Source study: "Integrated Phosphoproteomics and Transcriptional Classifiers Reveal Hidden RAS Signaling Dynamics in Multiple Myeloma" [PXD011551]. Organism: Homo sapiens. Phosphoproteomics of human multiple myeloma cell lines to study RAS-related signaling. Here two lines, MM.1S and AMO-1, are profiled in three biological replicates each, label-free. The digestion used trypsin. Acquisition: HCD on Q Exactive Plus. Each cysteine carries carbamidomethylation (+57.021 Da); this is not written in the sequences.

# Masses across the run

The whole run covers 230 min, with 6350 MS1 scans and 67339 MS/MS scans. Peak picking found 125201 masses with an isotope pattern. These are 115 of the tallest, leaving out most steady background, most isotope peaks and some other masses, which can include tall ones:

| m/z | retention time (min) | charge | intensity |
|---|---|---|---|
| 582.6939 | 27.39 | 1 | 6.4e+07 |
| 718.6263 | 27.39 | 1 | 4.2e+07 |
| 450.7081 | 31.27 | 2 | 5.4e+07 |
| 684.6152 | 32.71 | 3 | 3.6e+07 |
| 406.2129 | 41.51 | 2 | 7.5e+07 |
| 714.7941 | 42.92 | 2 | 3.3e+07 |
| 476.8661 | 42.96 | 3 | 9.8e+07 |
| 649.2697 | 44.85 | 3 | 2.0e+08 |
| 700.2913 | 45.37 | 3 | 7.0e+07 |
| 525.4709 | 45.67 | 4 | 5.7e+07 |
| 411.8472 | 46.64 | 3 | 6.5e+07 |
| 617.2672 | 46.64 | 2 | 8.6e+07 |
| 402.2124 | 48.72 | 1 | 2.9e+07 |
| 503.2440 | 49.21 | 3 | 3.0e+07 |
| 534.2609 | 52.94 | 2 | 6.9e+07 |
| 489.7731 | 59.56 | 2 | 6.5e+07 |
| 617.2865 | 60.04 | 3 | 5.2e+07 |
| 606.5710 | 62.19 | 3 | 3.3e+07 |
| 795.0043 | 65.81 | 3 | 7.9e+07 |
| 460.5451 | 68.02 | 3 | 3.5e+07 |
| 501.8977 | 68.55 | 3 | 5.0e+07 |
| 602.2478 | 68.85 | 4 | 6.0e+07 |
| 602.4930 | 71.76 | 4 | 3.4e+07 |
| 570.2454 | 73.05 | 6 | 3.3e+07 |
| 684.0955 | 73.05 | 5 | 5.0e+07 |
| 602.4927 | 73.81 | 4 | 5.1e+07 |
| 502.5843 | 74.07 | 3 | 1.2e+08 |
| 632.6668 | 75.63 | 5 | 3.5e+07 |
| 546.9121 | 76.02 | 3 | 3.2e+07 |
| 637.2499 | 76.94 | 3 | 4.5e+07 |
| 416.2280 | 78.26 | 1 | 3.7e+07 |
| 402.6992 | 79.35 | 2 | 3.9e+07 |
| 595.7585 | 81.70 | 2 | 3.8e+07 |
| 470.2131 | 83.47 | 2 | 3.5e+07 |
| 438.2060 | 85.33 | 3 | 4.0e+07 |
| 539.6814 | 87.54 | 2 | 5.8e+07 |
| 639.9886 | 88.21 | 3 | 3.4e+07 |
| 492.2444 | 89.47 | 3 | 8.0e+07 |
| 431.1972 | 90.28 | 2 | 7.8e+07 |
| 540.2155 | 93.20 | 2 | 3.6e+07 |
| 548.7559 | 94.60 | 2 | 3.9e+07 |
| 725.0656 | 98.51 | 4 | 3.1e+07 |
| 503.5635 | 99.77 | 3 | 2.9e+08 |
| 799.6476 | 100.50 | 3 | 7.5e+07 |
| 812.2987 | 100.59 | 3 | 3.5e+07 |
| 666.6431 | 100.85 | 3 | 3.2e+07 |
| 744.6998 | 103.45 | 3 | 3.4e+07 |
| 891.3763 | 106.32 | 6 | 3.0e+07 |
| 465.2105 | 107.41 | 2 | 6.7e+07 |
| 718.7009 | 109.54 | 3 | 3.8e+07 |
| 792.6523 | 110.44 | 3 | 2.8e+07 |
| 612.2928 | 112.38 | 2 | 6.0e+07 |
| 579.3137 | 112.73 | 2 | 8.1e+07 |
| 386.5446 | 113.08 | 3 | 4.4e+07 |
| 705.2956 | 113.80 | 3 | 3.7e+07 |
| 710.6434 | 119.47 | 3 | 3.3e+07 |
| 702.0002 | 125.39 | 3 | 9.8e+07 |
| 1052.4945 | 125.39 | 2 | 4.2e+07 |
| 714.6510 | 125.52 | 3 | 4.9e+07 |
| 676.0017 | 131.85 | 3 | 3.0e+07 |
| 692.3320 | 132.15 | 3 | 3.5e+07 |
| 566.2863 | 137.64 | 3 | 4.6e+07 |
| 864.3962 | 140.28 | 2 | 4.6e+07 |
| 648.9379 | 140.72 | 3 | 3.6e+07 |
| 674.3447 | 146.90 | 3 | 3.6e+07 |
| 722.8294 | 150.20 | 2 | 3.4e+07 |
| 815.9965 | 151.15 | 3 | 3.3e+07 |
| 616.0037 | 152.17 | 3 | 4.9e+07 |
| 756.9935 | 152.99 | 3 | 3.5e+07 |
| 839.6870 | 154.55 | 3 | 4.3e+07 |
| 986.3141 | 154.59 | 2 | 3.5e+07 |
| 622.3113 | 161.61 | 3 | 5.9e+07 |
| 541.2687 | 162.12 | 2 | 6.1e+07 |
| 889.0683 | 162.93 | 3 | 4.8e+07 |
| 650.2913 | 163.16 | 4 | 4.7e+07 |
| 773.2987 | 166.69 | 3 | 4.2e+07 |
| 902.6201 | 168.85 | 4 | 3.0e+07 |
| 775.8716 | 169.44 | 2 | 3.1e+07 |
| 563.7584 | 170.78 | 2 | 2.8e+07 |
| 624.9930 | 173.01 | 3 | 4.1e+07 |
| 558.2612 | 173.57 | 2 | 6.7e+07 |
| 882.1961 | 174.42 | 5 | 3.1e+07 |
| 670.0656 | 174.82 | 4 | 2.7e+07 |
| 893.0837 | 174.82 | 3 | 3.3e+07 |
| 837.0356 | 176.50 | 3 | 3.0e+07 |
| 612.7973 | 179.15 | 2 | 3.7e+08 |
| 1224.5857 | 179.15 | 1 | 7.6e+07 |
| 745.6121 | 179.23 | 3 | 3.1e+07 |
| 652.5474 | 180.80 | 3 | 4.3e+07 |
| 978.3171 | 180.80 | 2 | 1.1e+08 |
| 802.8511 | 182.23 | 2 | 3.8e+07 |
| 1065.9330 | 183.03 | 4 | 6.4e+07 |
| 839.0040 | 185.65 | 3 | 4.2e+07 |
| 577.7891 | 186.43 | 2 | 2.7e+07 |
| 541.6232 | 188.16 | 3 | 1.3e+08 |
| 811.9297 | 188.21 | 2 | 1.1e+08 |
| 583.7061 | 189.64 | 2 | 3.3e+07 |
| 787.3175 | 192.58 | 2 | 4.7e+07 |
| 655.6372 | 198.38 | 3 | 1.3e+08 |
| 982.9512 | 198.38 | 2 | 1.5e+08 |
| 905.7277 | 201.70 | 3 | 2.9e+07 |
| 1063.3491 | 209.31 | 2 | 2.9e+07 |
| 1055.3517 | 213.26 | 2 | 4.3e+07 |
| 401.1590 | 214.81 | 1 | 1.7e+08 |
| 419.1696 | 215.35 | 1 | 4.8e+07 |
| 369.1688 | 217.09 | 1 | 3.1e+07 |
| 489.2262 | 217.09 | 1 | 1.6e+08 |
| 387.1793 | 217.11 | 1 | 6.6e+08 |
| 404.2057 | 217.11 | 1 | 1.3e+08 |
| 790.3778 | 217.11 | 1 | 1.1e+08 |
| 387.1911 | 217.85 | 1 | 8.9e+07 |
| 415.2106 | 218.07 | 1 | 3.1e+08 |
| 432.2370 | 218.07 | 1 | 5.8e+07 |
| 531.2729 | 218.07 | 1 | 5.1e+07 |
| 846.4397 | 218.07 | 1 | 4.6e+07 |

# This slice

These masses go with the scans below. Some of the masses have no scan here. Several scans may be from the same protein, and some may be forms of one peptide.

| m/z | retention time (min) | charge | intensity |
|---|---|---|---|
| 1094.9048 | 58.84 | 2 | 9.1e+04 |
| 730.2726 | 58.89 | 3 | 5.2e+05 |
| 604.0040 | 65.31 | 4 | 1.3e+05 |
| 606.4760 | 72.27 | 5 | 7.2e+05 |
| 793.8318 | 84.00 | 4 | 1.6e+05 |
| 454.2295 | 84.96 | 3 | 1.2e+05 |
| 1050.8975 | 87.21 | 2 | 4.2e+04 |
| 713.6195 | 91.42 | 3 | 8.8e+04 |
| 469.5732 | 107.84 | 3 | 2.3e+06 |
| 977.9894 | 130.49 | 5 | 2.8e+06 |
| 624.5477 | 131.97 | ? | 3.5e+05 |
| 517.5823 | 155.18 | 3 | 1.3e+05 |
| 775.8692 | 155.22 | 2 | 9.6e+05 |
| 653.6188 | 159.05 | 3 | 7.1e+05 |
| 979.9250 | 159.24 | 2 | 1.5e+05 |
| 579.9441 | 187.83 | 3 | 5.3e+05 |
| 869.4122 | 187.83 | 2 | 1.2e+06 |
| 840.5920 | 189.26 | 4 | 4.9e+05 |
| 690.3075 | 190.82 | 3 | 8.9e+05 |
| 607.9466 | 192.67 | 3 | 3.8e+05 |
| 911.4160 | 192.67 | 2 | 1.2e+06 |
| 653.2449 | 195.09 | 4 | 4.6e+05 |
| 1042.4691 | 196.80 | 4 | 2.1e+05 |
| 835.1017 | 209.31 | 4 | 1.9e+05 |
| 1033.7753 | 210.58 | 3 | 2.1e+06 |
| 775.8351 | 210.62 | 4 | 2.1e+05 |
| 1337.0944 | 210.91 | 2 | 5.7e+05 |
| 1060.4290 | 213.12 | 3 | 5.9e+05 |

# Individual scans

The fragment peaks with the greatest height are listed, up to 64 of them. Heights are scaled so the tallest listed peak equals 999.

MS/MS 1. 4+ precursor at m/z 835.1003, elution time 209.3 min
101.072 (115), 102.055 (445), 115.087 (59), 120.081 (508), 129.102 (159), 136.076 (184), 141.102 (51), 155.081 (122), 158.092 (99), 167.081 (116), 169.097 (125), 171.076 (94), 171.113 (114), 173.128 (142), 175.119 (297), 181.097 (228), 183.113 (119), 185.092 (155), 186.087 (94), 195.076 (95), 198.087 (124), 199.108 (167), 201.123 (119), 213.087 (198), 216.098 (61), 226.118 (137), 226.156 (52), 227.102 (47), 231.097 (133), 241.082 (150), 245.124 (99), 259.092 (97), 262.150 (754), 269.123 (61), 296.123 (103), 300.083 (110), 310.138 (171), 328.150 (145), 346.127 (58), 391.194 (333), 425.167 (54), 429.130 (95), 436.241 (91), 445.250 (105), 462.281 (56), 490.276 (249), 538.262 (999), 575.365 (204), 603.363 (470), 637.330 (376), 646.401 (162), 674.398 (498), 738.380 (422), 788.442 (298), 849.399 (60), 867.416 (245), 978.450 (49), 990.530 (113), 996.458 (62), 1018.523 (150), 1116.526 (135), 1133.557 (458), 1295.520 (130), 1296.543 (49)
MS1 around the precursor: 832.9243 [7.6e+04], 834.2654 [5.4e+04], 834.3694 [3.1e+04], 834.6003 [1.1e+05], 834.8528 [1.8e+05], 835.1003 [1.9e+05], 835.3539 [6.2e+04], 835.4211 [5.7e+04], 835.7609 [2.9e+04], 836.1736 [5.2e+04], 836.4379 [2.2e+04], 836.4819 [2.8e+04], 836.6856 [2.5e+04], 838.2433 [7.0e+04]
Candidate: RYGLLANTEDPTEMAS[+79.9663]LDS[+79.9663]DEETVFESR selected as M+2 (uncertain, 45%) / RYGLLANTEDPT[+79.9663]EMASLDS[+79.9663]DEETVFESR selected as M+2 (outside chance, 35%) / RYGLLANTEDPT[+79.9663]EMAS[+79.9663]LDSDEETVFESR selected as M+2 (outside chance, 15%)
The site of the modification is ambiguous.
Peak identities under the best match: 175.119 y1 | 262.150 y2 | 391.194 y3 | 538.262 y4 | 637.330 y5 | 738.380 y6 | 867.416 y7 | 996.458 y8 | 490.276 b4 | 603.363 b5 | 674.398 b6 | 788.442 b7 | 445.250 b8²⁺ | 1018.523 b9 | 1133.557 b10 | 158.092 y1-NH3 | 245.124 y2-NH3 | 849.399 y7-H2O | 978.450 y8-H2O | 1295.520 y11-H3PO4 | 436.241 b8-H2O²⁺ | 1116.526 b10-NH3 | 462.281 a4 | 575.365 a5 | 646.401 a6 | 990.530 a9 | 171.113 int. GL | 173.128 int. TV-CO | 181.097 int. PT-H2O | 183.113 int. TV-H2O | 185.092 int. DP-CO | 186.087 int. AN | 198.087 int. NT-H2O | 199.108 int. PT | 201.123 int. TV | 213.087 int. DP | 216.098 int. NT | 231.097 int. TE | 241.082 int. EE-H2O | 259.092 int. EE | 310.138 int. PTE-H2O | 328.150 int. PTE | 346.127 int. TED | 102.055 imm(E) | 120.081 imm(F) | 136.076 imm(Y)

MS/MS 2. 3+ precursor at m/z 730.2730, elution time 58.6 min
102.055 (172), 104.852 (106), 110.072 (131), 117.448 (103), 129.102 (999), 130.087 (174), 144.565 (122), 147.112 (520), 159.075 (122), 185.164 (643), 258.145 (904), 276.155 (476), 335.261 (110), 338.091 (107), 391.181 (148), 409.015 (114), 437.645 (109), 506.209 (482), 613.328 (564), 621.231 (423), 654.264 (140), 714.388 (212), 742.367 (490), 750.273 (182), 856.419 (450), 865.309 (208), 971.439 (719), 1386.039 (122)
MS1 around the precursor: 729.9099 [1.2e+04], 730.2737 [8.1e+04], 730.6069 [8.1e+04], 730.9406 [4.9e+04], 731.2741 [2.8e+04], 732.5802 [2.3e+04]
Candidate: LVREDENDAS[+79.9663]DDEDDDEK (secure, 99%)
Peak identities: 147.112 y1 | 276.155 y2 | 391.181 y3 | 506.209 y4 | 621.231 y5 | 750.273 y6 | 865.309 y7 | 613.328 b5 | 742.367 b6 | 856.419 b7 | 971.439 b8 | 129.102 y1-H2O | 130.087 y1-NH3 | 258.145 y2-H2O | 185.164 a2 | 102.055 imm(E)

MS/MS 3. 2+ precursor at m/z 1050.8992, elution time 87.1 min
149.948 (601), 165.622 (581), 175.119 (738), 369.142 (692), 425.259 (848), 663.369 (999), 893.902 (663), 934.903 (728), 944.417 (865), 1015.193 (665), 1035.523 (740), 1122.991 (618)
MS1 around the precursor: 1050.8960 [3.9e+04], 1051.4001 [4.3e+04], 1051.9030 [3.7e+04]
Candidate: EEQT[+79.9663]DTS[+79.9663]DGESVTHHIR (outside chance, 35%) / EEQT[+79.9663]DT[+79.9663]SDGESVTHHIR (outside chance, 30%) / EEQTDT[+79.9663]S[+79.9663]DGESVTHHIR (outside chance, 25%)
The site of the modification is ambiguous.
Peak identities under the best match: 175.119 y1 | 425.259 y3 | 663.369 y5 | 1035.523 y9 | 369.142 b3-H2O

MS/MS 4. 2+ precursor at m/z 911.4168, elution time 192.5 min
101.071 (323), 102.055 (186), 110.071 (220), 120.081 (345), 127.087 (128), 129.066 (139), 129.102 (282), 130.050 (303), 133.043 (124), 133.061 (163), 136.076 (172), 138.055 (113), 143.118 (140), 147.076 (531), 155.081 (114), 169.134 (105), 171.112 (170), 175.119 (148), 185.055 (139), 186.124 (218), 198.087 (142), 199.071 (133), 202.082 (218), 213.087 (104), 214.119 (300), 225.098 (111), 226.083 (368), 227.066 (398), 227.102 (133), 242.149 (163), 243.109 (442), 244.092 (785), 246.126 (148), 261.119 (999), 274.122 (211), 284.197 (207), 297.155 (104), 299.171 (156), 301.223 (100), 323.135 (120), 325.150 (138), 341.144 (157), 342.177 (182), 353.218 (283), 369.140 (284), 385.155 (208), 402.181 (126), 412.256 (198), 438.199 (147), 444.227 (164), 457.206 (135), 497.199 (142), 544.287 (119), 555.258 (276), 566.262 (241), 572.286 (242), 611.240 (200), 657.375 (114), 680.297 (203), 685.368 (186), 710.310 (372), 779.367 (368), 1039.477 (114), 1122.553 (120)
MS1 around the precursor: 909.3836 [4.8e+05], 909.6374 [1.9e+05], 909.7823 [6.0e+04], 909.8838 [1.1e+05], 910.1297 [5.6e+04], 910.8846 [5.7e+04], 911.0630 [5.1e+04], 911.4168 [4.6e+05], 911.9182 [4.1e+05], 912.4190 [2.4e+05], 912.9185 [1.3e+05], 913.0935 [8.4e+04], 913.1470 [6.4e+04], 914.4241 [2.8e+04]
Candidate: LGLQCLPS[+79.9663]DGVQNVNQ (secure, 99%)
Peak identities: 147.076 y1 | 261.119 y2 | 171.112 b2 | 284.197 b3 | 412.256 b4 | 572.286 b5 | 685.368 b6 | 129.066 y1-H2O | 130.050 y1-NH3 | 243.109 y2-H2O | 244.092 y2-NH3 | 342.177 y3-H2O | 457.206 y4-NH3 | 1039.477 y10-H3PO4 | 555.258 b5-NH3 | 1122.553 b11-H3PO4 | 143.118 a2 | 657.375 a6 | 299.171 int. GLQ | 402.181 int. LQC | 101.071 imm(Q) | 133.043 imm(C(cam))

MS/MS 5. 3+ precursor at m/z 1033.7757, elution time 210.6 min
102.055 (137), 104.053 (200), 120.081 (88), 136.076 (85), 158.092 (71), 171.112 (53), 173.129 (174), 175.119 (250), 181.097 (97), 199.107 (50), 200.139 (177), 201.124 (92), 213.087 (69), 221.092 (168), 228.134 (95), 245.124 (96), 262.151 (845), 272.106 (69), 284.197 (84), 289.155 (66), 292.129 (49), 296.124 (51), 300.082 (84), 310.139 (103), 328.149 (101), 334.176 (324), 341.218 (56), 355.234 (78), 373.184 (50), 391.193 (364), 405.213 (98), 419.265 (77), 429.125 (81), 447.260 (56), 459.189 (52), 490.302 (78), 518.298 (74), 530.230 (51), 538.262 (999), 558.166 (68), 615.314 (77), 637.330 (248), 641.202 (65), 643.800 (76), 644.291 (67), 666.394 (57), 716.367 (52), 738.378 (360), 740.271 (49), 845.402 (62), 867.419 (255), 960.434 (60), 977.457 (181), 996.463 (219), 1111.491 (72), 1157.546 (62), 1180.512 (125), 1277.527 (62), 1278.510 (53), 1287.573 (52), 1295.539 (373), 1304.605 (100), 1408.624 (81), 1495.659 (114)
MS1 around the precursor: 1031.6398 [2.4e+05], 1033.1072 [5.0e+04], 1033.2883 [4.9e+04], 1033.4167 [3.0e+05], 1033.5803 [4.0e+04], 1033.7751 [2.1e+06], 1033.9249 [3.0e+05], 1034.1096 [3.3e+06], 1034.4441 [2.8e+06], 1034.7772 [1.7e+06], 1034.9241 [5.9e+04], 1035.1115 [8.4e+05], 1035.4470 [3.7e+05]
Candidate: YGLLANTEDPTEMASLDS[+79.9663]DEETVFESR (secure, 99%)
Peak identities: 175.119 y1 | 262.151 y2 | 391.193 y3 | 538.262 y4 | 637.330 y5 | 738.378 y6 | 867.419 y7 | 996.463 y8 | 1111.491 y9 | 221.092 b2 | 334.176 b3 | 447.260 b4 | 518.298 b5 | 977.457 b9 | 1304.605 b12 | 158.092 y1-NH3 | 245.124 y2-NH3 | 373.184 y3-H2O | 1180.512 y10-H3PO4 | 1295.539 y11-H3PO4 | 1408.624 y12-H3PO4 | 1495.659 y13-H3PO4 | 615.314 b6-NH3 | 716.367 b7-NH3 | 845.402 b8-NH3 | 960.434 b9-NH3 | 1157.546 b11-H2O | 1287.573 b12-NH3 | 419.265 a4 | 490.302 a5 | 171.112 int. GL | 173.129 int. SL-CO | 181.097 int. PT-H2O | 199.107 int. PT | 201.124 int. SL | 213.087 int. DP | 284.197 int. GLL | 310.139 int. PTE-H2O | 328.149 int. PTE | 355.234 int. GLLA | 459.189 int. PTEM | 530.230 int. PTEMA | 102.055 imm(E) | 104.053 imm(M) | 120.081 imm(F) | 136.076 imm(Y)

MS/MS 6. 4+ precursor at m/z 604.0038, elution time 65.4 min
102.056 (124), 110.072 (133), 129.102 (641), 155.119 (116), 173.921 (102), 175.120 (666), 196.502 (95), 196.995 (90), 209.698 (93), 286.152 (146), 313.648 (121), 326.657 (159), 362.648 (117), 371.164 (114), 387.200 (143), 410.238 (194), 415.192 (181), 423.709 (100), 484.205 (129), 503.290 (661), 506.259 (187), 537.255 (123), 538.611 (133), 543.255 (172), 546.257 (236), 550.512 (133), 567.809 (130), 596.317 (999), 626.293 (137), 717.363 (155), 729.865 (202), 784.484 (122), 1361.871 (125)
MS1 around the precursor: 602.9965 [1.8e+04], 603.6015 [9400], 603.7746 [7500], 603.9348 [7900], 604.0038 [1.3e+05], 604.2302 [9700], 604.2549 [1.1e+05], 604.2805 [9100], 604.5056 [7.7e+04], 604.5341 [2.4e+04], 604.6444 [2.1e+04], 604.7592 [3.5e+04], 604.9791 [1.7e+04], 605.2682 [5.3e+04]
Candidate: REEQT[+79.9663]DT[+79.9663]SDGESVTHHIRR (uncertain, 50%) / REEQT[+79.9663]DTS[+79.9663]DGESVTHHIRR (uncertain, 45%)
The site of the modification is ambiguous.
Peak identities under the best match: 175.120 y1 | 410.238 y6²⁺ | 503.290 y8²⁺ | 567.809 y9²⁺ | 596.317 y10²⁺ | 286.152 b2 | 415.192 b3 | 543.255 b4 | 626.293 b5-H3PO4 | 313.648 b5-H3PO4²⁺ | 371.164 b6-H3PO4²⁺ | 387.200 a3 | 102.056 imm(E) | 110.072 imm(H)

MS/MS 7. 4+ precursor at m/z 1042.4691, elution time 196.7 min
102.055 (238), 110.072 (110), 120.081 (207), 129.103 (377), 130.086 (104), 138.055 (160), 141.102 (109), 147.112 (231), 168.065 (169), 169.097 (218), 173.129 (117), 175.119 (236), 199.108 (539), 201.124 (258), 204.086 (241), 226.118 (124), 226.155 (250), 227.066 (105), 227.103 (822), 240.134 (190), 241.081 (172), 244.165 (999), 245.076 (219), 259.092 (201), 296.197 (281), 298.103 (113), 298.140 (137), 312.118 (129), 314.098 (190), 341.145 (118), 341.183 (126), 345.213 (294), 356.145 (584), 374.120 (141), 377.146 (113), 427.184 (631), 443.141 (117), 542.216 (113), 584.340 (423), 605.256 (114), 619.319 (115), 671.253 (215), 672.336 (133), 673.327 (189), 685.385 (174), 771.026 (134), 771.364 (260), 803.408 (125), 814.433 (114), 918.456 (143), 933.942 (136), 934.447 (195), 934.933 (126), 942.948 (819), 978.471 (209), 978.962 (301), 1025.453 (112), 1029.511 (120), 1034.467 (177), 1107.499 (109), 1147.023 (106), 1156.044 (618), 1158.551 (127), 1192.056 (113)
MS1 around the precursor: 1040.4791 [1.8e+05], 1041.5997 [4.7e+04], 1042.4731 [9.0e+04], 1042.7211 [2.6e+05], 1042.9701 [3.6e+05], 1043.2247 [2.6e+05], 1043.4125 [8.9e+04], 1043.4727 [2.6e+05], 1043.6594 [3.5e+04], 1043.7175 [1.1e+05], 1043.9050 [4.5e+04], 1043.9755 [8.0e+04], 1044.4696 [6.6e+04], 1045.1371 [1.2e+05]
Candidate: ISIFDNLDVVS[+79.9663]EDEEAPEEAPENGSNKENTETPAATPK (probable, 90%)
Peak identities: 147.112 y1 | 244.165 y2 | 345.213 y3 | 584.340 y6 | 685.385 y7 | 814.433 y8 | 1029.511 y10 | 1158.551 y11 | 942.948 y18²⁺ | 978.471 y19²⁺ | 1107.499 y21²⁺ | 1156.044 y22²⁺ | 771.026 y22³⁺ | 201.124 b2 | 918.456 b8 | 129.103 y1-H2O | 130.086 y1-NH3 | 226.155 y2-H2O | 933.942 y18-H2O²⁺ | 934.447 y18-NH3²⁺ | 1034.467 y20-NH3²⁺ | 1147.023 y22-H2O²⁺ | 296.197 b3-H2O | 672.336 b6-H2O | 673.327 b6-NH3 | 173.129 a2 | 141.102 int. AP-CO | 169.097 int. AP | 199.108 int. TP | 227.066 int. ED-H2O | 227.103 int. PE | 240.134 int. PAA | 241.081 int. EE-H2O | 245.076 int. ED | 259.092 int. EE | 298.140 int. EAP | 341.145 int. PEN | 341.183 int. TPAA | 356.145 int. PEE | 374.120 int. EDE | 377.146 int. FDN | 427.184 int. EEAP | 102.055 imm(E) | 120.081 imm(F) | 771.364 y22³⁺ iso1

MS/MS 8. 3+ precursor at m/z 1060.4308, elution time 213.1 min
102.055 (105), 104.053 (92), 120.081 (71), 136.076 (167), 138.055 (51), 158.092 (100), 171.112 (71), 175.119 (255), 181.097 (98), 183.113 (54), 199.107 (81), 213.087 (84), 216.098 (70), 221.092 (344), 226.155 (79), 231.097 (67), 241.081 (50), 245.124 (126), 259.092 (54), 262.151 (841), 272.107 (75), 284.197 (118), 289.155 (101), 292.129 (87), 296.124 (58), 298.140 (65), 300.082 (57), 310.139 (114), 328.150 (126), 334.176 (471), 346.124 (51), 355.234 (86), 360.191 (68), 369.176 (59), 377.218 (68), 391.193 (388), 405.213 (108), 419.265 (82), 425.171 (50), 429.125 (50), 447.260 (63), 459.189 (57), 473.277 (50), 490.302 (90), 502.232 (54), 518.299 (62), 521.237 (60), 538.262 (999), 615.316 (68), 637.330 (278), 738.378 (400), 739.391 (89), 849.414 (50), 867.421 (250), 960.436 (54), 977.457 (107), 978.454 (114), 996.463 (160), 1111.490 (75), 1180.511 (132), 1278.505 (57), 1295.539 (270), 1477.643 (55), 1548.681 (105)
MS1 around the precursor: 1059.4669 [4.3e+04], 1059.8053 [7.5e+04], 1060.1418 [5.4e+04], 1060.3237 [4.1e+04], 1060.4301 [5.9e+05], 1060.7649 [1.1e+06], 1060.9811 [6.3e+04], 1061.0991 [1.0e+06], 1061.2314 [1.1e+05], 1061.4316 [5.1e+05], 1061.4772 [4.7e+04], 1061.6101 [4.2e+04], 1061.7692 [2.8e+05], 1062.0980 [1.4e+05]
Relative to scan 5, this peptide measures about 79.97 Da heavier. Recurring here: scan 5's y2, y3, y4, y5, y6, y7, y8 and y9.
Candidate: YGLLANTEDPTEMAS[+79.9663]LDS[+79.9663]DEETVFESR (favoured, 80%) / YGLLANTEDPT[+79.9663]EMASLDS[+79.9663]DEETVFESR (outside chance, 15%)
The site of the modification is ambiguous.
Peak identities under the best match: 175.119 y1 | 262.151 y2 | 391.193 y3 | 538.262 y4 | 637.330 y5 | 738.378 y6 | 867.421 y7 | 996.463 y8 | 1111.490 y9 | 221.092 b2 | 334.176 b3 | 447.260 b4 | 518.299 b5 | 977.457 b9 | 158.092 y1-NH3 | 245.124 y2-NH3 | 521.237 y4-NH3 | 849.414 y7-H2O | 978.454 y8-H2O | 1180.511 y10-H3PO4 | 1295.539 y11-H3PO4 | 615.316 b6-NH3 | 960.436 b9-NH3 | 419.265 a4 | 490.302 a5 | 171.112 int. GL | 181.097 int. PT-H2O | 199.107 int. PT | 213.087 int. DP | 216.098 int. NT | 231.097 int. TE | 241.081 int. EE-H2O | 259.092 int. EE | 284.197 int. GLL | 310.139 int. PTE-H2O | 328.150 int. PTE | 346.124 int. TED | 355.234 int. GLLA | 459.189 int. PTEM | 102.055 imm(E) | 104.053 imm(M) | 120.081 imm(F) | 136.076 imm(Y)

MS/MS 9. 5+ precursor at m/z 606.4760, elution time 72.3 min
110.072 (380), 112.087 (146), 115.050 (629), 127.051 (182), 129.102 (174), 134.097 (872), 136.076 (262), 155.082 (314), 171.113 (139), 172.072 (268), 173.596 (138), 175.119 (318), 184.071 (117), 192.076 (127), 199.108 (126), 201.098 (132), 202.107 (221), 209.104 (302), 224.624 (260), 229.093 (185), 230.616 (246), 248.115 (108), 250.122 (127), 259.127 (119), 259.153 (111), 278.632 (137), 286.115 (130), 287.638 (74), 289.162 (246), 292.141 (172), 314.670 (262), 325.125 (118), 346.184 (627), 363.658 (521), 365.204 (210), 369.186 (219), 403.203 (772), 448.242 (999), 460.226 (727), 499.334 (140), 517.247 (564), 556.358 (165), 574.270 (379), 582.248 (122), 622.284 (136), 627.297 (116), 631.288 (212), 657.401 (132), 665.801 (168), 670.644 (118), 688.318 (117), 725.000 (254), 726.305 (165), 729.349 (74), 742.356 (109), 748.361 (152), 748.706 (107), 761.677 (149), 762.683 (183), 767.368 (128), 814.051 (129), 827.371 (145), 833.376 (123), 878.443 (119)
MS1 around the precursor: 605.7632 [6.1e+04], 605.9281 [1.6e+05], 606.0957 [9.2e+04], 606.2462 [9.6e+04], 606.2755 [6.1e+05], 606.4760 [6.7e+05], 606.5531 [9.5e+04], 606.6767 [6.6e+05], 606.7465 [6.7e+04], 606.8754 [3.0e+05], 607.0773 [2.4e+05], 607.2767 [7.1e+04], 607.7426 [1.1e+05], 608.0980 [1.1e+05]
Candidate: RAHTPTPGIY[+79.9663]MGRPTHSGGGGGGGGGGGGGGGGR selected as M+1 (probable, 90%)
Peak identities: 175.119 y1 | 289.162 y3 | 346.184 y4 | 173.596 y4²⁺ | 403.203 y5 | 202.107 y5²⁺ | 460.226 y6 | 230.616 y6²⁺ | 517.247 y7 | 259.127 y7²⁺ | 574.270 y8 | 287.638 y8²⁺ | 631.288 y9 | 688.318 y10 | 833.376 y22²⁺ | 365.204 b3 | 761.677 b23³⁺ | 448.242 b4-H2O | 224.624 b4-H2O²⁺ | 115.050 int. GG | 155.082 int. PG | 171.113 int. GI | 172.072 int. GGG | 199.108 int. TP | 209.104 int. AH | 229.093 int. GGGG | 110.072 imm(H) | 112.087 imm(R-NH3) | 136.076 imm(Y)

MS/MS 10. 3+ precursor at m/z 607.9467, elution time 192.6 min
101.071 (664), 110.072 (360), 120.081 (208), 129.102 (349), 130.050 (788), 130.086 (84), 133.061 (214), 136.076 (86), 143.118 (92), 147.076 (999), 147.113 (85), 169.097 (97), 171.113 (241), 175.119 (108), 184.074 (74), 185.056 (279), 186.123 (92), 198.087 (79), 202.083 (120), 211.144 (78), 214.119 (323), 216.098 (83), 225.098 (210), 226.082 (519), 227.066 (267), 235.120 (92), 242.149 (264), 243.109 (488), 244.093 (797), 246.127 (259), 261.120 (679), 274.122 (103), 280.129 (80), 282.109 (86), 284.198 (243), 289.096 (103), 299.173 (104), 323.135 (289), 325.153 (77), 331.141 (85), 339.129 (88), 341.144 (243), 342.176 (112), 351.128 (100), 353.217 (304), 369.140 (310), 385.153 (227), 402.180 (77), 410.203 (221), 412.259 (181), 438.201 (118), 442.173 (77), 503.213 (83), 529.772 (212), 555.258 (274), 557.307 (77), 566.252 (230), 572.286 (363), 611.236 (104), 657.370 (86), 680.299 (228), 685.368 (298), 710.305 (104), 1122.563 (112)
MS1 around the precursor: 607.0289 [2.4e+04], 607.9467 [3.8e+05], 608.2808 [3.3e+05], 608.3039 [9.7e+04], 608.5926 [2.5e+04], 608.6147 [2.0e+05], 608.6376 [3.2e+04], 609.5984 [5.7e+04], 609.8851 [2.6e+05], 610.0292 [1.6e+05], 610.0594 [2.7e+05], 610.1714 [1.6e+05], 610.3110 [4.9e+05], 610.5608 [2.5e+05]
The same neutral mass as scan 4, in a different charge state and at about the same time. Recurring here: scan 4's b2, b3, b4, b5, b6, y1 and y2.
Candidate: LGLQCLPS[+79.9663]DGVQNVNQ (secure, 99%)
Peak identities: 147.076 y1 | 261.120 y2 | 171.113 b2 | 284.198 b3 | 412.259 b4 | 572.286 b5 | 685.368 b6 | 130.050 y1-NH3 | 243.109 y2-H2O | 244.093 y2-NH3 | 342.176 y3-H2O | 555.258 b5-NH3 | 1122.563 b11-H3PO4 | 143.118 a2 | 299.173 int. GLQ | 402.180 int. LQC | 101.071 imm(Q)

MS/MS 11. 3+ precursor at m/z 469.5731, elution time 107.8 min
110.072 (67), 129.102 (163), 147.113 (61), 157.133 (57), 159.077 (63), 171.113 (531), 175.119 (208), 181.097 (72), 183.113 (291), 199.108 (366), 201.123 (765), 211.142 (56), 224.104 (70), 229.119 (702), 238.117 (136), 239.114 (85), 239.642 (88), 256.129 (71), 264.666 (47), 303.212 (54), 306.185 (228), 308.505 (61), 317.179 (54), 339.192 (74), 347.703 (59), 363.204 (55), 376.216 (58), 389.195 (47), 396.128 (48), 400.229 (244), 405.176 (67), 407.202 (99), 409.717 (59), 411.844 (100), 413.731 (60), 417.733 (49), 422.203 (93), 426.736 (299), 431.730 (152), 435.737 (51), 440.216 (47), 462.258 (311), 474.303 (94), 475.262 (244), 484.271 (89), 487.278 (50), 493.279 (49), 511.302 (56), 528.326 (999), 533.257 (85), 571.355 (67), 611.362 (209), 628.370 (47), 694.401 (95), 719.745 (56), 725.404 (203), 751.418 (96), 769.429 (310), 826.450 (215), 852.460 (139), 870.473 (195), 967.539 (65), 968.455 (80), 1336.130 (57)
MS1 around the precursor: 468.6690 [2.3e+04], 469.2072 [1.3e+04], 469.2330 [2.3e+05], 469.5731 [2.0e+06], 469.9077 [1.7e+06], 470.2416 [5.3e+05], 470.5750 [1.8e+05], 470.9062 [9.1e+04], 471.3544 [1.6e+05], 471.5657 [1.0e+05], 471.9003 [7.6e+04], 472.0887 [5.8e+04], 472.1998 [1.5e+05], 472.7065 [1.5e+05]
Candidate: LDIPTGTT[+79.9663]PQRK (secure, 99%)
Peak identities: 147.113 y1 | 303.212 y2 | 528.326 y4 | 264.666 y4²⁺ | 968.455 y8 | 533.257 y9²⁺ | 229.119 b2 | 129.102 y1-H2O | 511.302 y4-NH3 | 611.362 y5-H3PO4 | 306.185 y5-H3PO4²⁺ | 769.429 y7-H3PO4 | 870.473 y8-H3PO4 | 967.539 y9-H3PO4 | 484.271 y9-H3PO4²⁺ | 201.123 a2 | 159.077 int. TG | 171.113 int. PT-CO | 181.097 int. PT-H2O | 199.108 int. PT | 211.142 int. IP | 238.117 int. PTG-H2O | 256.129 int. PTG

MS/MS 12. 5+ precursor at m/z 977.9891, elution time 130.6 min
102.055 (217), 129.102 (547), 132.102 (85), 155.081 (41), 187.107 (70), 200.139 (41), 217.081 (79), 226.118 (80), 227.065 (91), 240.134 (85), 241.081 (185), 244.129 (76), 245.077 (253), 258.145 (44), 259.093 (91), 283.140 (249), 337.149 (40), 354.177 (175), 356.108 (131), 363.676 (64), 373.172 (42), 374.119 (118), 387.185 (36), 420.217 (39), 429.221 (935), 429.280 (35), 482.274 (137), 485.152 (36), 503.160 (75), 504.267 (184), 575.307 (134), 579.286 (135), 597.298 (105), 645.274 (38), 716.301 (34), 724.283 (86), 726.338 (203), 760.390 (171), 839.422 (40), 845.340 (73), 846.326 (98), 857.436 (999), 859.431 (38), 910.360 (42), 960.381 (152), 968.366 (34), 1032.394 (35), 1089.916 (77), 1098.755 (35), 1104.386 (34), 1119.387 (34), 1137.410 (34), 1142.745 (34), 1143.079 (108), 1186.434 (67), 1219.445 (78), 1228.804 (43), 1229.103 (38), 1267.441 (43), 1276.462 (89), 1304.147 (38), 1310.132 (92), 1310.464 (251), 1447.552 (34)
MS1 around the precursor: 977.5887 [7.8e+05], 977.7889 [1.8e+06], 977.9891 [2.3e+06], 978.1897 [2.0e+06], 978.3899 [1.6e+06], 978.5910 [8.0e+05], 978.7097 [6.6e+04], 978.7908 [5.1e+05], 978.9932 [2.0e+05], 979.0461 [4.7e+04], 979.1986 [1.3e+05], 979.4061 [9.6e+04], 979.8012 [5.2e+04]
Candidate: no peptide assigned

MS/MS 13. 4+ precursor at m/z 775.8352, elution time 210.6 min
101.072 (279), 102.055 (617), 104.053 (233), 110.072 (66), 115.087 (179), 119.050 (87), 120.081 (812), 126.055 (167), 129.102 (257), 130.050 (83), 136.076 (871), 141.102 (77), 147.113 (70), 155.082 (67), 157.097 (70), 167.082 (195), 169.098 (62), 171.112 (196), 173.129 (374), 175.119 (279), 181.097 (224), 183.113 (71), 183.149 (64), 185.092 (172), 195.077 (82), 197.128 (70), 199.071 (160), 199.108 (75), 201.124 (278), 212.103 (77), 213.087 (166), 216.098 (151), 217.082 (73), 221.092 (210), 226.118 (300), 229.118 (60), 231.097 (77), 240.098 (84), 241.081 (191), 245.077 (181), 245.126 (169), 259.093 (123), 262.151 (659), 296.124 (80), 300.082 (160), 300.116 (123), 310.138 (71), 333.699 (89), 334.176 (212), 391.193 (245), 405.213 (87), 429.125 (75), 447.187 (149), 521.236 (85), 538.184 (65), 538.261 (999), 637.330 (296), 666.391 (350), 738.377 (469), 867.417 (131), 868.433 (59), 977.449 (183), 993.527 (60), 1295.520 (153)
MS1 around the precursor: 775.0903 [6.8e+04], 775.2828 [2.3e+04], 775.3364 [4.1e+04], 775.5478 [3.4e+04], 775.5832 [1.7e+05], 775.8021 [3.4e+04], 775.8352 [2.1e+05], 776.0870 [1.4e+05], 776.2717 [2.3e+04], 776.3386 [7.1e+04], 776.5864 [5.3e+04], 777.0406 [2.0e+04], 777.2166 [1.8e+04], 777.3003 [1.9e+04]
Candidate: YGLLANTEDPTEMASLDS[+79.9663]DEETVFESR selected as M+1 (favoured, 65%) / YGLLANTEDPTEMAS[+79.9663]LDSDEETVFESR selected as M+1 (outside chance, 15%) / YGLLANTEDPT[+79.9663]EMASLDSDEETVFESR selected as M+1 (outside chance, 10%)
The site of the modification is ambiguous.
Peak identities under the best match: 175.119 y1 | 262.151 y2 | 391.193 y3 | 538.261 y4 | 637.330 y5 | 738.377 y6 | 867.417 y7 | 221.092 b2 | 334.176 b3 | 977.449 b9 | 245.126 y2-NH3 | 521.236 y4-NH3 | 171.112 int. GL | 173.129 int. SL-CO | 181.097 int. PT-H2O | 183.113 int. SL-H2O | 185.092 int. DP-CO | 199.071 int. ES-H2O | 199.108 int. PT | 201.124 int. SL | 213.087 int. DP | 216.098 int. NT | 217.082 int. ES | 229.118 int. LD | 231.097 int. TE | 241.081 int. EE-H2O | 245.077 int. ED | 259.093 int. EE | 102.055 imm(E) | 104.053 imm(M) | 120.081 imm(F) | 136.076 imm(Y)

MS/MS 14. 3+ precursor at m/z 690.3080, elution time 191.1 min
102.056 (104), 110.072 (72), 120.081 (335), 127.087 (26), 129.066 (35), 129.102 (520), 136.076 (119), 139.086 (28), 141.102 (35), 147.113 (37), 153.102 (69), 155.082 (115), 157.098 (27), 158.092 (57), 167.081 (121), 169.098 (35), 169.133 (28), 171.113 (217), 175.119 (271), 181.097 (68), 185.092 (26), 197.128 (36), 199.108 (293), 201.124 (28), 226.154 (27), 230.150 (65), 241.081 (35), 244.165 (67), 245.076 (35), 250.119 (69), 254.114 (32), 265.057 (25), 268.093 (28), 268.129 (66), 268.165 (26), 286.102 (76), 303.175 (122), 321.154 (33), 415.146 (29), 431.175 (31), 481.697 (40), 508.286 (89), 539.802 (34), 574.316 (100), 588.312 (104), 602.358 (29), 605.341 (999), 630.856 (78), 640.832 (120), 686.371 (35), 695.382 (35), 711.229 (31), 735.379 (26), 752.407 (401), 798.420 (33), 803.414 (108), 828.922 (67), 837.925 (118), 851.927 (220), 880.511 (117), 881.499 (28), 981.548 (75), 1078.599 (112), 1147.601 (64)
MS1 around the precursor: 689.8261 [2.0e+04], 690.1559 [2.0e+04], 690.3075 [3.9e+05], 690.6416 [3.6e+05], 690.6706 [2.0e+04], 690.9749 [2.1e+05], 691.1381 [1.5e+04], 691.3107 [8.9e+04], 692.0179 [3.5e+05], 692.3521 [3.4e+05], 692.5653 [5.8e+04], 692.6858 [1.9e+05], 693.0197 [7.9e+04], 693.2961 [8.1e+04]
Candidate: TPS[+79.9663]SEEIS[+79.9663]PTKFPGLYR (favoured, 70%) / T[+79.9663]PSSEEIS[+79.9663]PTKFPGLYR (outside chance, 25%)
The site of the modification is ambiguous.
Peak identities under the best match: 175.119 y1 | 508.286 y4 | 605.341 y5 | 303.175 y5²⁺ | 752.407 y6 | 880.511 y7 | 981.548 y8 | 1078.599 y9 | 539.802 y9²⁺ | 199.108 b2 | 711.229 b6 | 158.092 y1-NH3 | 321.154 y2-NH3 | 588.312 y5-NH3 | 735.379 y6-NH3 | 574.316 y10-H3PO4²⁺ | 630.856 y11-H3PO4²⁺ | 695.382 y12-H3PO4²⁺ | 803.414 y14-H3PO4²⁺ | 181.097 b2-H2O | 268.129 b3-H3PO4 | 171.113 a2 | 127.087 int. PG-CO | 155.082 int. PG | 230.150 int. TK | 265.057 int. PS[+79.9663] | 268.165 int. PGL | 102.056 imm(E) | 120.081 imm(F) | 136.076 imm(Y)

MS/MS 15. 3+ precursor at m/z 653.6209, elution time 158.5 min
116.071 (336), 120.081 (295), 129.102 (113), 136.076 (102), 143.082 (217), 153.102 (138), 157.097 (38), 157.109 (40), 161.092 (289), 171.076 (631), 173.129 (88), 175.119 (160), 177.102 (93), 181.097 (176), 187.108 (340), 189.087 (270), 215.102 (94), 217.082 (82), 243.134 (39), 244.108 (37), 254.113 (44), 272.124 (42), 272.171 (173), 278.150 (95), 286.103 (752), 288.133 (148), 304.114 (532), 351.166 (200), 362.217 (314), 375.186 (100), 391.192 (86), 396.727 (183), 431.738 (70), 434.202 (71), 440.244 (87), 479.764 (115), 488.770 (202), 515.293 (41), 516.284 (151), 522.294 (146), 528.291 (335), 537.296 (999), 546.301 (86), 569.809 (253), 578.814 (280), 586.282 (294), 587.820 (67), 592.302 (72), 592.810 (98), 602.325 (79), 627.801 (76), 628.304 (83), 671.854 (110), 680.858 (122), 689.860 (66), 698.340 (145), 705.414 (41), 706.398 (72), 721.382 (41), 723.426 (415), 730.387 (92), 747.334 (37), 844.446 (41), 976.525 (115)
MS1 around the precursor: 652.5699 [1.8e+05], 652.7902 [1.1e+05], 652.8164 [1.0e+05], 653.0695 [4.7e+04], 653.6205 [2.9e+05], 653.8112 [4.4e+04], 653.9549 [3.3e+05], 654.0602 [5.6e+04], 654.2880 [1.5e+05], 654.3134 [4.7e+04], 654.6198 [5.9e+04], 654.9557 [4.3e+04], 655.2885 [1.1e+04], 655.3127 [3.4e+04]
Candidate: STDVGFT[+79.9663]PPSS[+79.9663]PPTRPR (favoured, 80%) / S[+79.9663]TDVGFTPPSS[+79.9663]PPTRPR (outside chance, 10%)
The site of the modification is ambiguous.
Peak identities under the best match: 175.119 y1 | 272.171 y2 | 723.426 y6 | 362.217 y6²⁺ | 586.282 y10²⁺ | 189.087 b2 | 304.114 b3 | 157.109 y1-H2O | 705.414 y6-H2O | 706.398 y6-NH3 | 396.727 y7-H3PO4²⁺ | 440.244 y8-H3PO4²⁺ | 976.525 y9-H3PO4 | 488.770 y9-H3PO4²⁺ | 537.296 y10-H3PO4²⁺ | 627.801 y11-H3PO4²⁺ | 171.076 b2-H2O | 286.103 b3-H2O | 161.092 a2 | 129.102 int. VG-CO | 157.097 int. VG | 187.108 int. DV-CO | 215.102 int. DV | 217.082 int. TD | 272.124 int. DVG | 120.081 imm(F) | 628.304 y11-H3PO4²⁺ iso1

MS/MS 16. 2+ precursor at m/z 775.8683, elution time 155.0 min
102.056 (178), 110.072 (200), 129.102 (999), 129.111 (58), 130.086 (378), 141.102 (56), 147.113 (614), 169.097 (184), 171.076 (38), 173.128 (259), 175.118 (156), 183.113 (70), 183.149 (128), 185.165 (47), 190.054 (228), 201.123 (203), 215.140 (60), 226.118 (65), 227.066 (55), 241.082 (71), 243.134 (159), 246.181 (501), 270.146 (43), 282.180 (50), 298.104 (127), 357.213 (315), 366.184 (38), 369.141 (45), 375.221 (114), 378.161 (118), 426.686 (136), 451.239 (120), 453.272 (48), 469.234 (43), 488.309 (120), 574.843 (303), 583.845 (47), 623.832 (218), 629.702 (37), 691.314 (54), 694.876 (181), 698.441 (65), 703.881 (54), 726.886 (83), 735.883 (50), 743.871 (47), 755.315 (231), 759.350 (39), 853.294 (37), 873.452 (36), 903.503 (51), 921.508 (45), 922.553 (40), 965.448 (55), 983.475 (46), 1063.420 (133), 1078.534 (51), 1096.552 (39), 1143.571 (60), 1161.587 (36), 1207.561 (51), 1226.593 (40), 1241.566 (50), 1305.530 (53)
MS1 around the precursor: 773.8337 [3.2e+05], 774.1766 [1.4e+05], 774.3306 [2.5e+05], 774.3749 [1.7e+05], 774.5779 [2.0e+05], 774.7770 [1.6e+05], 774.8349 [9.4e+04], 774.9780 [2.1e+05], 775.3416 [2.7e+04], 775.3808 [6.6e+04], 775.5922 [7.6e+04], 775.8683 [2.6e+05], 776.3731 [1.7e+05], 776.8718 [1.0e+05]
Candidate: [+42.0106]-M[+15.9949]DPQRS[+79.9663]PLLEVK (secure, 99%)
Peak identities: 147.113 y1 | 246.181 y2 | 375.221 y3 | 488.309 y4 | 698.441 y6 | 623.832 y10²⁺ | 190.054 b1 | 853.294 b6 | 1063.420 b8 | 1305.530 b10 | 129.102 y1-H2O | 130.086 y1-NH3 | 357.213 y3-H2O | 574.843 y10-H3PO4²⁺ | 241.082 b2-CH4SO | 755.315 b6-H3PO4 | 378.161 b6-H3PO4²⁺ | 426.686 b7-H3PO4²⁺ | 965.448 b8-H3PO4 | 1078.534 b9-H3PO4 | 1207.561 b10-H3PO4 | 726.886 precursor-H3PO4²⁺ | 743.871 precursor-CH4SO²⁺ | 215.140 int. LE-CO | 226.118 int. PQ | 243.134 int. LE | 453.272 int. PLLE | 759.350 int. PQRS[+79.9663]PL | 102.056 imm(E)

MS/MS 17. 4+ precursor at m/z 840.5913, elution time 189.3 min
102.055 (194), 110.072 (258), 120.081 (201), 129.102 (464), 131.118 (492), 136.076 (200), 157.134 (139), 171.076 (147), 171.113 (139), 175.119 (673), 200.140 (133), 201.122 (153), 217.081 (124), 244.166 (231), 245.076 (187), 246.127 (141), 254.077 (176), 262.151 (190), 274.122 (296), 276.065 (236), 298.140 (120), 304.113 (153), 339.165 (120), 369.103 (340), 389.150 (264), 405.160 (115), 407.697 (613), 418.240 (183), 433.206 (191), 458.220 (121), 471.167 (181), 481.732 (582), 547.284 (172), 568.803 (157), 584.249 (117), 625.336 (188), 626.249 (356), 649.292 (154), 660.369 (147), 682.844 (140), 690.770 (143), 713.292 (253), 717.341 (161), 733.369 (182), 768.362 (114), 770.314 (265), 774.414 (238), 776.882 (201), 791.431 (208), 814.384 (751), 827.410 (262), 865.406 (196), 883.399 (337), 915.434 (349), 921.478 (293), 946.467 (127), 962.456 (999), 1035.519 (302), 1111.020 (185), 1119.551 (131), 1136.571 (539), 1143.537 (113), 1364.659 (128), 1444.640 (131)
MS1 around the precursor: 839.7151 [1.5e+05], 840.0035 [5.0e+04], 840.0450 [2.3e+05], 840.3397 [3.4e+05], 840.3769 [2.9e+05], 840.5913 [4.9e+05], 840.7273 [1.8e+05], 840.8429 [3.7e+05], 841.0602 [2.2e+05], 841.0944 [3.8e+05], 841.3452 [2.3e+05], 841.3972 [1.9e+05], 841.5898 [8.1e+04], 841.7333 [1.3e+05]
Candidate: M[+15.9949]ADHLEGLS[+79.9663]S[+79.9663]DDEETSTDITNFNLEKDR selected as M+1 (probable, 95%)
Peak identities: 175.119 y1 | 418.240 y3 | 547.284 y4 | 660.369 y5 | 774.414 y6 | 921.478 y7 | 1035.519 y8 | 1136.571 y9 | 625.336 y10²⁺ | 682.844 y11²⁺ | 733.369 y12²⁺ | 776.882 y13²⁺ | 827.410 y14²⁺ | 471.167 b4 | 584.249 b5 | 713.292 b6 | 770.314 b7 | 883.399 b8 | 1119.551 y9-NH3 | 649.292 b6-CH4SO | 304.113 int. STD | 405.160 int. TSTD | 102.055 imm(E) | 110.072 imm(H) | 120.081 imm(F)

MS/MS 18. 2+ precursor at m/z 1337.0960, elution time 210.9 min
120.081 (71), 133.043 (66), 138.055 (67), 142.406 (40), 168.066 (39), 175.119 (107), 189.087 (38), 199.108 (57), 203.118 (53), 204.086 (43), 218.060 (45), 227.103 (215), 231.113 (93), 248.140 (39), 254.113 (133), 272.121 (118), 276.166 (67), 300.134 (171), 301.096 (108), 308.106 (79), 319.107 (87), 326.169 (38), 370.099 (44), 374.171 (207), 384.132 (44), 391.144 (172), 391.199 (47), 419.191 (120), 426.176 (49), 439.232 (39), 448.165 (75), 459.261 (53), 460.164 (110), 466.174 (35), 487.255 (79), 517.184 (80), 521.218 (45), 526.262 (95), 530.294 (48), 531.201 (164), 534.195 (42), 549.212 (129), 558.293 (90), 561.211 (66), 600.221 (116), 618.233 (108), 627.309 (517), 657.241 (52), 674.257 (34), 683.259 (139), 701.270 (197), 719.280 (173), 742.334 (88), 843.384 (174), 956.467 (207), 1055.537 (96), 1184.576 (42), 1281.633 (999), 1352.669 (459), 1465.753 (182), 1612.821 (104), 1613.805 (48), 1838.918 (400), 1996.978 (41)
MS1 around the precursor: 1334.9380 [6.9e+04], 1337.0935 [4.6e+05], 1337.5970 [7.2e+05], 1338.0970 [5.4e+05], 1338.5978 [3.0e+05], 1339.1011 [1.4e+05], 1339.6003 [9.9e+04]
Candidate: TST[+79.9663]FCGTPEFLAPEVLTDTSYTR (favoured, 75%) / TS[+79.9663]TFCGTPEFLAPEVLTDTSYTR (outside chance, 10%) / T[+79.9663]STFCGTPEFLAPEVLTDTSYTR (outside chance, 5%) / TSTFCGT[+79.9663]PEFLAPEVLTDTSYTR (outside chance, 5%)
The site of the modification is ambiguous.
Peak identities under the best match: 175.119 y1 | 276.166 y2 | 439.232 y3 | 526.262 y4 | 627.309 y5 | 742.334 y6 | 843.384 y7 | 956.467 y8 | 1055.537 y9 | 1184.576 y10 | 1281.633 y11 | 1352.669 y12 | 1465.753 y13 | 1612.821 y14 | 1838.918 y16 | 1996.978 y18 | 189.087 b2 | 370.099 b3 | 272.121 b3-H3PO4 | 419.191 b4-H3PO4 | 199.108 int. TP | 218.060 int. CG | 227.103 int. PE | 301.096 int. CGT-H2O | 308.106 int. FC | 319.107 int. CGT | 326.169 int. PEV | 374.171 int. PEF | 466.174 int. FCGT | 487.255 int. PEFL | 558.293 int. PEFLA | 120.081 imm(F) | 133.043 imm(C(cam))

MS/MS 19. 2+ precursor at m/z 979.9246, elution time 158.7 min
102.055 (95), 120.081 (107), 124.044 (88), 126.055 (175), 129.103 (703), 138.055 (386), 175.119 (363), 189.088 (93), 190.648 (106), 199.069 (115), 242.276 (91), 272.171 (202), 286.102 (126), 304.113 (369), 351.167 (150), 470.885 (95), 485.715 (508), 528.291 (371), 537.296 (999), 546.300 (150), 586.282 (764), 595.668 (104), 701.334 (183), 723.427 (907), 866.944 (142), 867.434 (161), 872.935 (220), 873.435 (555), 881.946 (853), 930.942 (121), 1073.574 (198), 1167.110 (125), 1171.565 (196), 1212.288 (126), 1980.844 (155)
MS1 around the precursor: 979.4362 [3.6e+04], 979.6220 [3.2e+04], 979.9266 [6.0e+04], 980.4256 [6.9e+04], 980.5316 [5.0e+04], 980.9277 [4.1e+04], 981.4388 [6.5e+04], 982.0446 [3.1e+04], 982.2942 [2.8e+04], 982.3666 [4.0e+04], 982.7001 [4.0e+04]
Candidate: STDVGFT[+79.9663]PPSS[+79.9663]PPTRPR (favoured, 75%) / STDVGFT[+79.9663]PPS[+79.9663]SPPTRPR (outside chance, 15%)
The site of the modification is ambiguous.
Peak identities under the best match: 175.119 y1 | 272.171 y2 | 723.427 y6 | 1171.565 y10 | 586.282 y10²⁺ | 189.088 b2 | 304.113 b3 | 1073.574 y10-H3PO4 | 537.296 y10-H3PO4²⁺ | 701.334 y12-H3PO4²⁺ | 286.102 b3-H2O | 930.942 precursor-H3PO4²⁺ | 120.081 imm(F)

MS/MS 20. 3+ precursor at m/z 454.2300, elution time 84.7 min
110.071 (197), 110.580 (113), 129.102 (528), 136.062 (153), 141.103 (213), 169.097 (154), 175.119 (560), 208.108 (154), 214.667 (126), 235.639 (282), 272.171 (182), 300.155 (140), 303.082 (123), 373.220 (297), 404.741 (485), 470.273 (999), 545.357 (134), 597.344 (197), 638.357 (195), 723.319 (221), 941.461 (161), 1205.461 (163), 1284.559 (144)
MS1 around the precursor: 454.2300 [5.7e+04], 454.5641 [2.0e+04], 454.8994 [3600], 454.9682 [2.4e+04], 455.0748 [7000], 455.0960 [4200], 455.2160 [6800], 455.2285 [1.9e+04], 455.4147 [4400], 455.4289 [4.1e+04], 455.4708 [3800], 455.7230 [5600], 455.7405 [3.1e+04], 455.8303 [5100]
Candidate: RGTLS[+79.9663]GAPAPPTR (uncertain, 60%) / RGT[+79.9663]LSGAPAPPTR (outside chance, 30%)
The site of the modification is ambiguous.
Peak identities under the best match: 175.119 y1 | 373.220 y3 | 470.273 y4 | 235.639 y4²⁺ | 638.357 y6 | 723.319 b7 | 141.103 int. AP-CO | 169.097 int. AP

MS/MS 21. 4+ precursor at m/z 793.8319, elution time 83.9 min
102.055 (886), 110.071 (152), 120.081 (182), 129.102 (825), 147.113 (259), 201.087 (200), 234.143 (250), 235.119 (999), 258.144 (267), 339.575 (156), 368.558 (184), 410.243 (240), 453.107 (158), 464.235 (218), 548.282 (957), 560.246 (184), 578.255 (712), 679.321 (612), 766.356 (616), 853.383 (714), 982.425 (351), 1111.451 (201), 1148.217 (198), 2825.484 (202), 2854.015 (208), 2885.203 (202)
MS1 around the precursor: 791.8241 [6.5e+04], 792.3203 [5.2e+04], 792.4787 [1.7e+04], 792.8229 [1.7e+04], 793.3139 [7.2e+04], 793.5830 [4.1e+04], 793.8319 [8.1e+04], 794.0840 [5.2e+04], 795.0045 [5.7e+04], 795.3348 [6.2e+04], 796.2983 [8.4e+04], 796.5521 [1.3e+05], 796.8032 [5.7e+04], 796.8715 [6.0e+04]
Candidate: GSLT[+79.9663]PHPAACDKDGQTDSAAEESSSQETSK selected as M+1 (uncertain, 45%) / GSLTPHPAACDKDGQTDS[+79.9663]AAEESSSQETSK selected as M+1 (outside chance, 30%) / GSLTPHPAACDKDGQT[+79.9663]DSAAEESSSQETSK selected as M+1 (outside chance, 15%)
The site of the modification is ambiguous.
Peak identities under the best match: 147.113 y1 | 234.143 y2 | 464.235 y4 | 679.321 y6 | 766.356 y7 | 853.383 y8 | 982.425 y9 | 258.144 b3 | 129.102 y1-H2O | 102.055 imm(E) | 110.071 imm(H)

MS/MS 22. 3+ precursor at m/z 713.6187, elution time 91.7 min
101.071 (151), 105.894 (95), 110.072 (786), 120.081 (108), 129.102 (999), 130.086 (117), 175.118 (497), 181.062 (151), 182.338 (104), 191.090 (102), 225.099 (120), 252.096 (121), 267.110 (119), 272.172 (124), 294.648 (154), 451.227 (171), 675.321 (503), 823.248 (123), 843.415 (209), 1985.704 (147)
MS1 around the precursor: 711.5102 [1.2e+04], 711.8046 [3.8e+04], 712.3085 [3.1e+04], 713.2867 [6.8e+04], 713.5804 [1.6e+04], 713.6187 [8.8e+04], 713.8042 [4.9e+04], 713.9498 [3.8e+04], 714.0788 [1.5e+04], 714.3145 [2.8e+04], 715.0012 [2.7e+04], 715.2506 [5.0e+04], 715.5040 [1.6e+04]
Candidate: QNCSQHESS[+79.9663]PDISHFER selected as M+1 (uncertain, 40%) / QNCSQHES[+79.9663]SPDISHFER selected as M+1 (outside chance, 30%) / QNCS[+79.9663]QHESSPDISHFER selected as M+1 (outside chance, 20%)
The site of the modification is ambiguous.
Peak identities under the best match: 175.118 y1 | 451.227 y3 | 294.648 y4²⁺ | 675.321 y5 | 225.099 b2-H2O | 101.071 a1 | 267.110 int. HE | 110.072 imm(H) | 120.081 imm(F)

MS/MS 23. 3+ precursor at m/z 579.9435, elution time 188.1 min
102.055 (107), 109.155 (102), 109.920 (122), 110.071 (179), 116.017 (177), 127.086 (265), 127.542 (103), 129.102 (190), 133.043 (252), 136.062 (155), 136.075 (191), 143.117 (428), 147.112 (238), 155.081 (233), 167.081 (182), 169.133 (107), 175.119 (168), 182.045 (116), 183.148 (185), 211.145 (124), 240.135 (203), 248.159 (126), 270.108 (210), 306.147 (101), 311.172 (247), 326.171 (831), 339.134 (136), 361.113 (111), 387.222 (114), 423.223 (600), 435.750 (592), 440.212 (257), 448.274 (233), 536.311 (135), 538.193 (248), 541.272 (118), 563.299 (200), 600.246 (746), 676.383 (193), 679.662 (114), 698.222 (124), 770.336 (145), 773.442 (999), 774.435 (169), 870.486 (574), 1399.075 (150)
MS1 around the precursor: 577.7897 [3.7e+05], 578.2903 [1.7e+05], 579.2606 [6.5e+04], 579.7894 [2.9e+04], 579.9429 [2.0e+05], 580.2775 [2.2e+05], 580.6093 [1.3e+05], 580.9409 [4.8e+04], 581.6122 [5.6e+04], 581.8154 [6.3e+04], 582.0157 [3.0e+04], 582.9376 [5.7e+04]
Candidate: AVS[+79.9663]AECLGPPLDISTK (secure, 99%)
Peak identities: 147.112 y1 | 248.159 y2 | 448.274 y4 | 563.299 y5 | 676.383 y6 | 773.442 y7 | 387.222 y7²⁺ | 870.486 y8 | 435.750 y8²⁺ | 538.193 b5 | 698.222 b6 | 129.102 y1-H2O | 240.135 b3-H3PO4 | 311.172 b4-H3PO4 | 440.212 b5-H3PO4 | 600.246 b6-H3PO4 | 770.336 b8-H3PO4 | 143.117 a2 | 127.086 int. GP-CO | 155.081 int. GP | 183.148 int. PL-CO | 211.145 int. PL | 326.171 int. PLD | 361.113 int. AEC | 423.223 int. PPLD | 102.055 imm(E) | 133.043 imm(C(cam))

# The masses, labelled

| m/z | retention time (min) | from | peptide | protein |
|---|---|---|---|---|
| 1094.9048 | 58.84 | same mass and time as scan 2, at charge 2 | LVREDENDAS[+79.9663]DDEDDDEK | PAXBP1 |
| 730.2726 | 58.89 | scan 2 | LVREDENDAS[+79.9663]DDEDDDEK | PAXBP1 |
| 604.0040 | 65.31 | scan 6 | REEQT[+79.9663]DT[+79.9663]SDGESVTHHIRR (site uncertain) | GNL1 |
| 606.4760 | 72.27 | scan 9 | RAHTPTPGIY[+79.9663]MGRPTHSGGGGGGGGGGGGGGGGR selected as M+1 | TRA2A |
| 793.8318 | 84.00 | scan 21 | GSLT[+79.9663]PHPAACDKDGQTDSAAEESSSQETSK selected as M+1 (site uncertain) | BRPF1 |
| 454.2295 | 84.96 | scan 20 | RGTLS[+79.9663]GAPAPPTR (site uncertain) | KIFC1 |
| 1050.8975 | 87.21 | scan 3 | EEQT[+79.9663]DTS[+79.9663]DGESVTHHIR (site uncertain) | GNL1 |
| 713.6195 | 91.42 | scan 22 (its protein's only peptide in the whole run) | QNCSQHESS[+79.9663]PDISHFER selected as M+1 (site uncertain) | IL6ST (rests on one peptide) |
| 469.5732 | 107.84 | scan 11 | LDIPTGTT[+79.9663]PQRK | KIF11 |
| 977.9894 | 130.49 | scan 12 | not assigned | - |
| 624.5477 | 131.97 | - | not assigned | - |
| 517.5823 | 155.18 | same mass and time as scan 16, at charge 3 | [+42.0106]-M[+15.9949]DPQRS[+79.9663]PLLEVK | KIFC1 |
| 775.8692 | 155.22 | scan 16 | [+42.0106]-M[+15.9949]DPQRS[+79.9663]PLLEVK | KIFC1 |
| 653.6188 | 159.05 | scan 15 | STDVGFT[+79.9663]PPSS[+79.9663]PPTRPR (site uncertain) | KIF21B |
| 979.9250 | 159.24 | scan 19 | STDVGFT[+79.9663]PPSS[+79.9663]PPTRPR (site uncertain) | KIF21B |
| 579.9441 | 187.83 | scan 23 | AVS[+79.9663]AECLGPPLDISTK | KIF21B |
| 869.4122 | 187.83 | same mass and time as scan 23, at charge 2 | AVS[+79.9663]AECLGPPLDISTK | KIF21B |
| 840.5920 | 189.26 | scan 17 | M[+15.9949]ADHLEGLS[+79.9663]S[+79.9663]DDEETSTDITNFNLEKDR selected as M+1 | PAXBP1 |
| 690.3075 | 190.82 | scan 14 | TPS[+79.9663]SEEIS[+79.9663]PTKFPGLYR (site uncertain) | RALBP1 |
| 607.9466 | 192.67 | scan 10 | LGLQCLPS[+79.9663]DGVQNVNQ | SLC19A1 |
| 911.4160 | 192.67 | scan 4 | LGLQCLPS[+79.9663]DGVQNVNQ | SLC19A1 |
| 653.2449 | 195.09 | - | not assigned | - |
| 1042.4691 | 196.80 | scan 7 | ISIFDNLDVVS[+79.9663]EDEEAPEEAPENGSNKENTETPAATPK | BRPF1 |
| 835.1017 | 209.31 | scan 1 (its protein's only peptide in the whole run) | RYGLLANTEDPTEMAS[+79.9663]LDS[+79.9663]DEETVFESR selected as M+2 (site uncertain) | FAM174C (rests on one peptide) |
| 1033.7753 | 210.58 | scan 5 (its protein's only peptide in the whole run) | YGLLANTEDPTEMASLDS[+79.9663]DEETVFESR | FAM174C (rests on one peptide) |
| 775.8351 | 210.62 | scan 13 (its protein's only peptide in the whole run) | YGLLANTEDPTEMASLDS[+79.9663]DEETVFESR selected as M+1 (site uncertain) | FAM174C (rests on one peptide) |
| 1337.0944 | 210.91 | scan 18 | TST[+79.9663]FCGTPEFLAPEVLTDTSYTR (site uncertain) | PKN1 |
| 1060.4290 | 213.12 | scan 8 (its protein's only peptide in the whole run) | YGLLANTEDPTEMAS[+79.9663]LDS[+79.9663]DEETVFESR (site uncertain) | FAM174C (rests on one peptide) |

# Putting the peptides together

- Scans 1, 5, 8 and 13: 2 peptides of Protein FAM174C (FAM174C, Q9BVV8). These scans cover residues 102-129 of its 132 residues.
- Scans 2 and 17: 2 peptides of PAX3- and PAX7-binding protein 1 (PAXBP1, Q9Y5B6). These scans cover residues 253-270 and 549-576 of its 917 residues.
- Scans 3 and 6: 2 peptides of Guanine nucleotide-binding protein-like 1 (GNL1, P36915). These scans cover residues 44-62 of its 607 residues.
- Scans 7 and 21: 2 peptides of Peregrin (BRPF1, P55201). These scans cover residues 110-147 and 843-872 of its 1214 residues.
- Scans 15, 19 and 23: 2 peptides of Kinesin-like protein KIF21B (KIF21B, O75037). These scans cover residues 1147-1162 and 1231-1247 of its 1637 residues.
- Scans 16 and 20: 2 peptides of Kinesin-like protein KIFC1 (KIFC1, Q9BW19). These scans cover residues 1-12 and 357-369 of its 673 residues.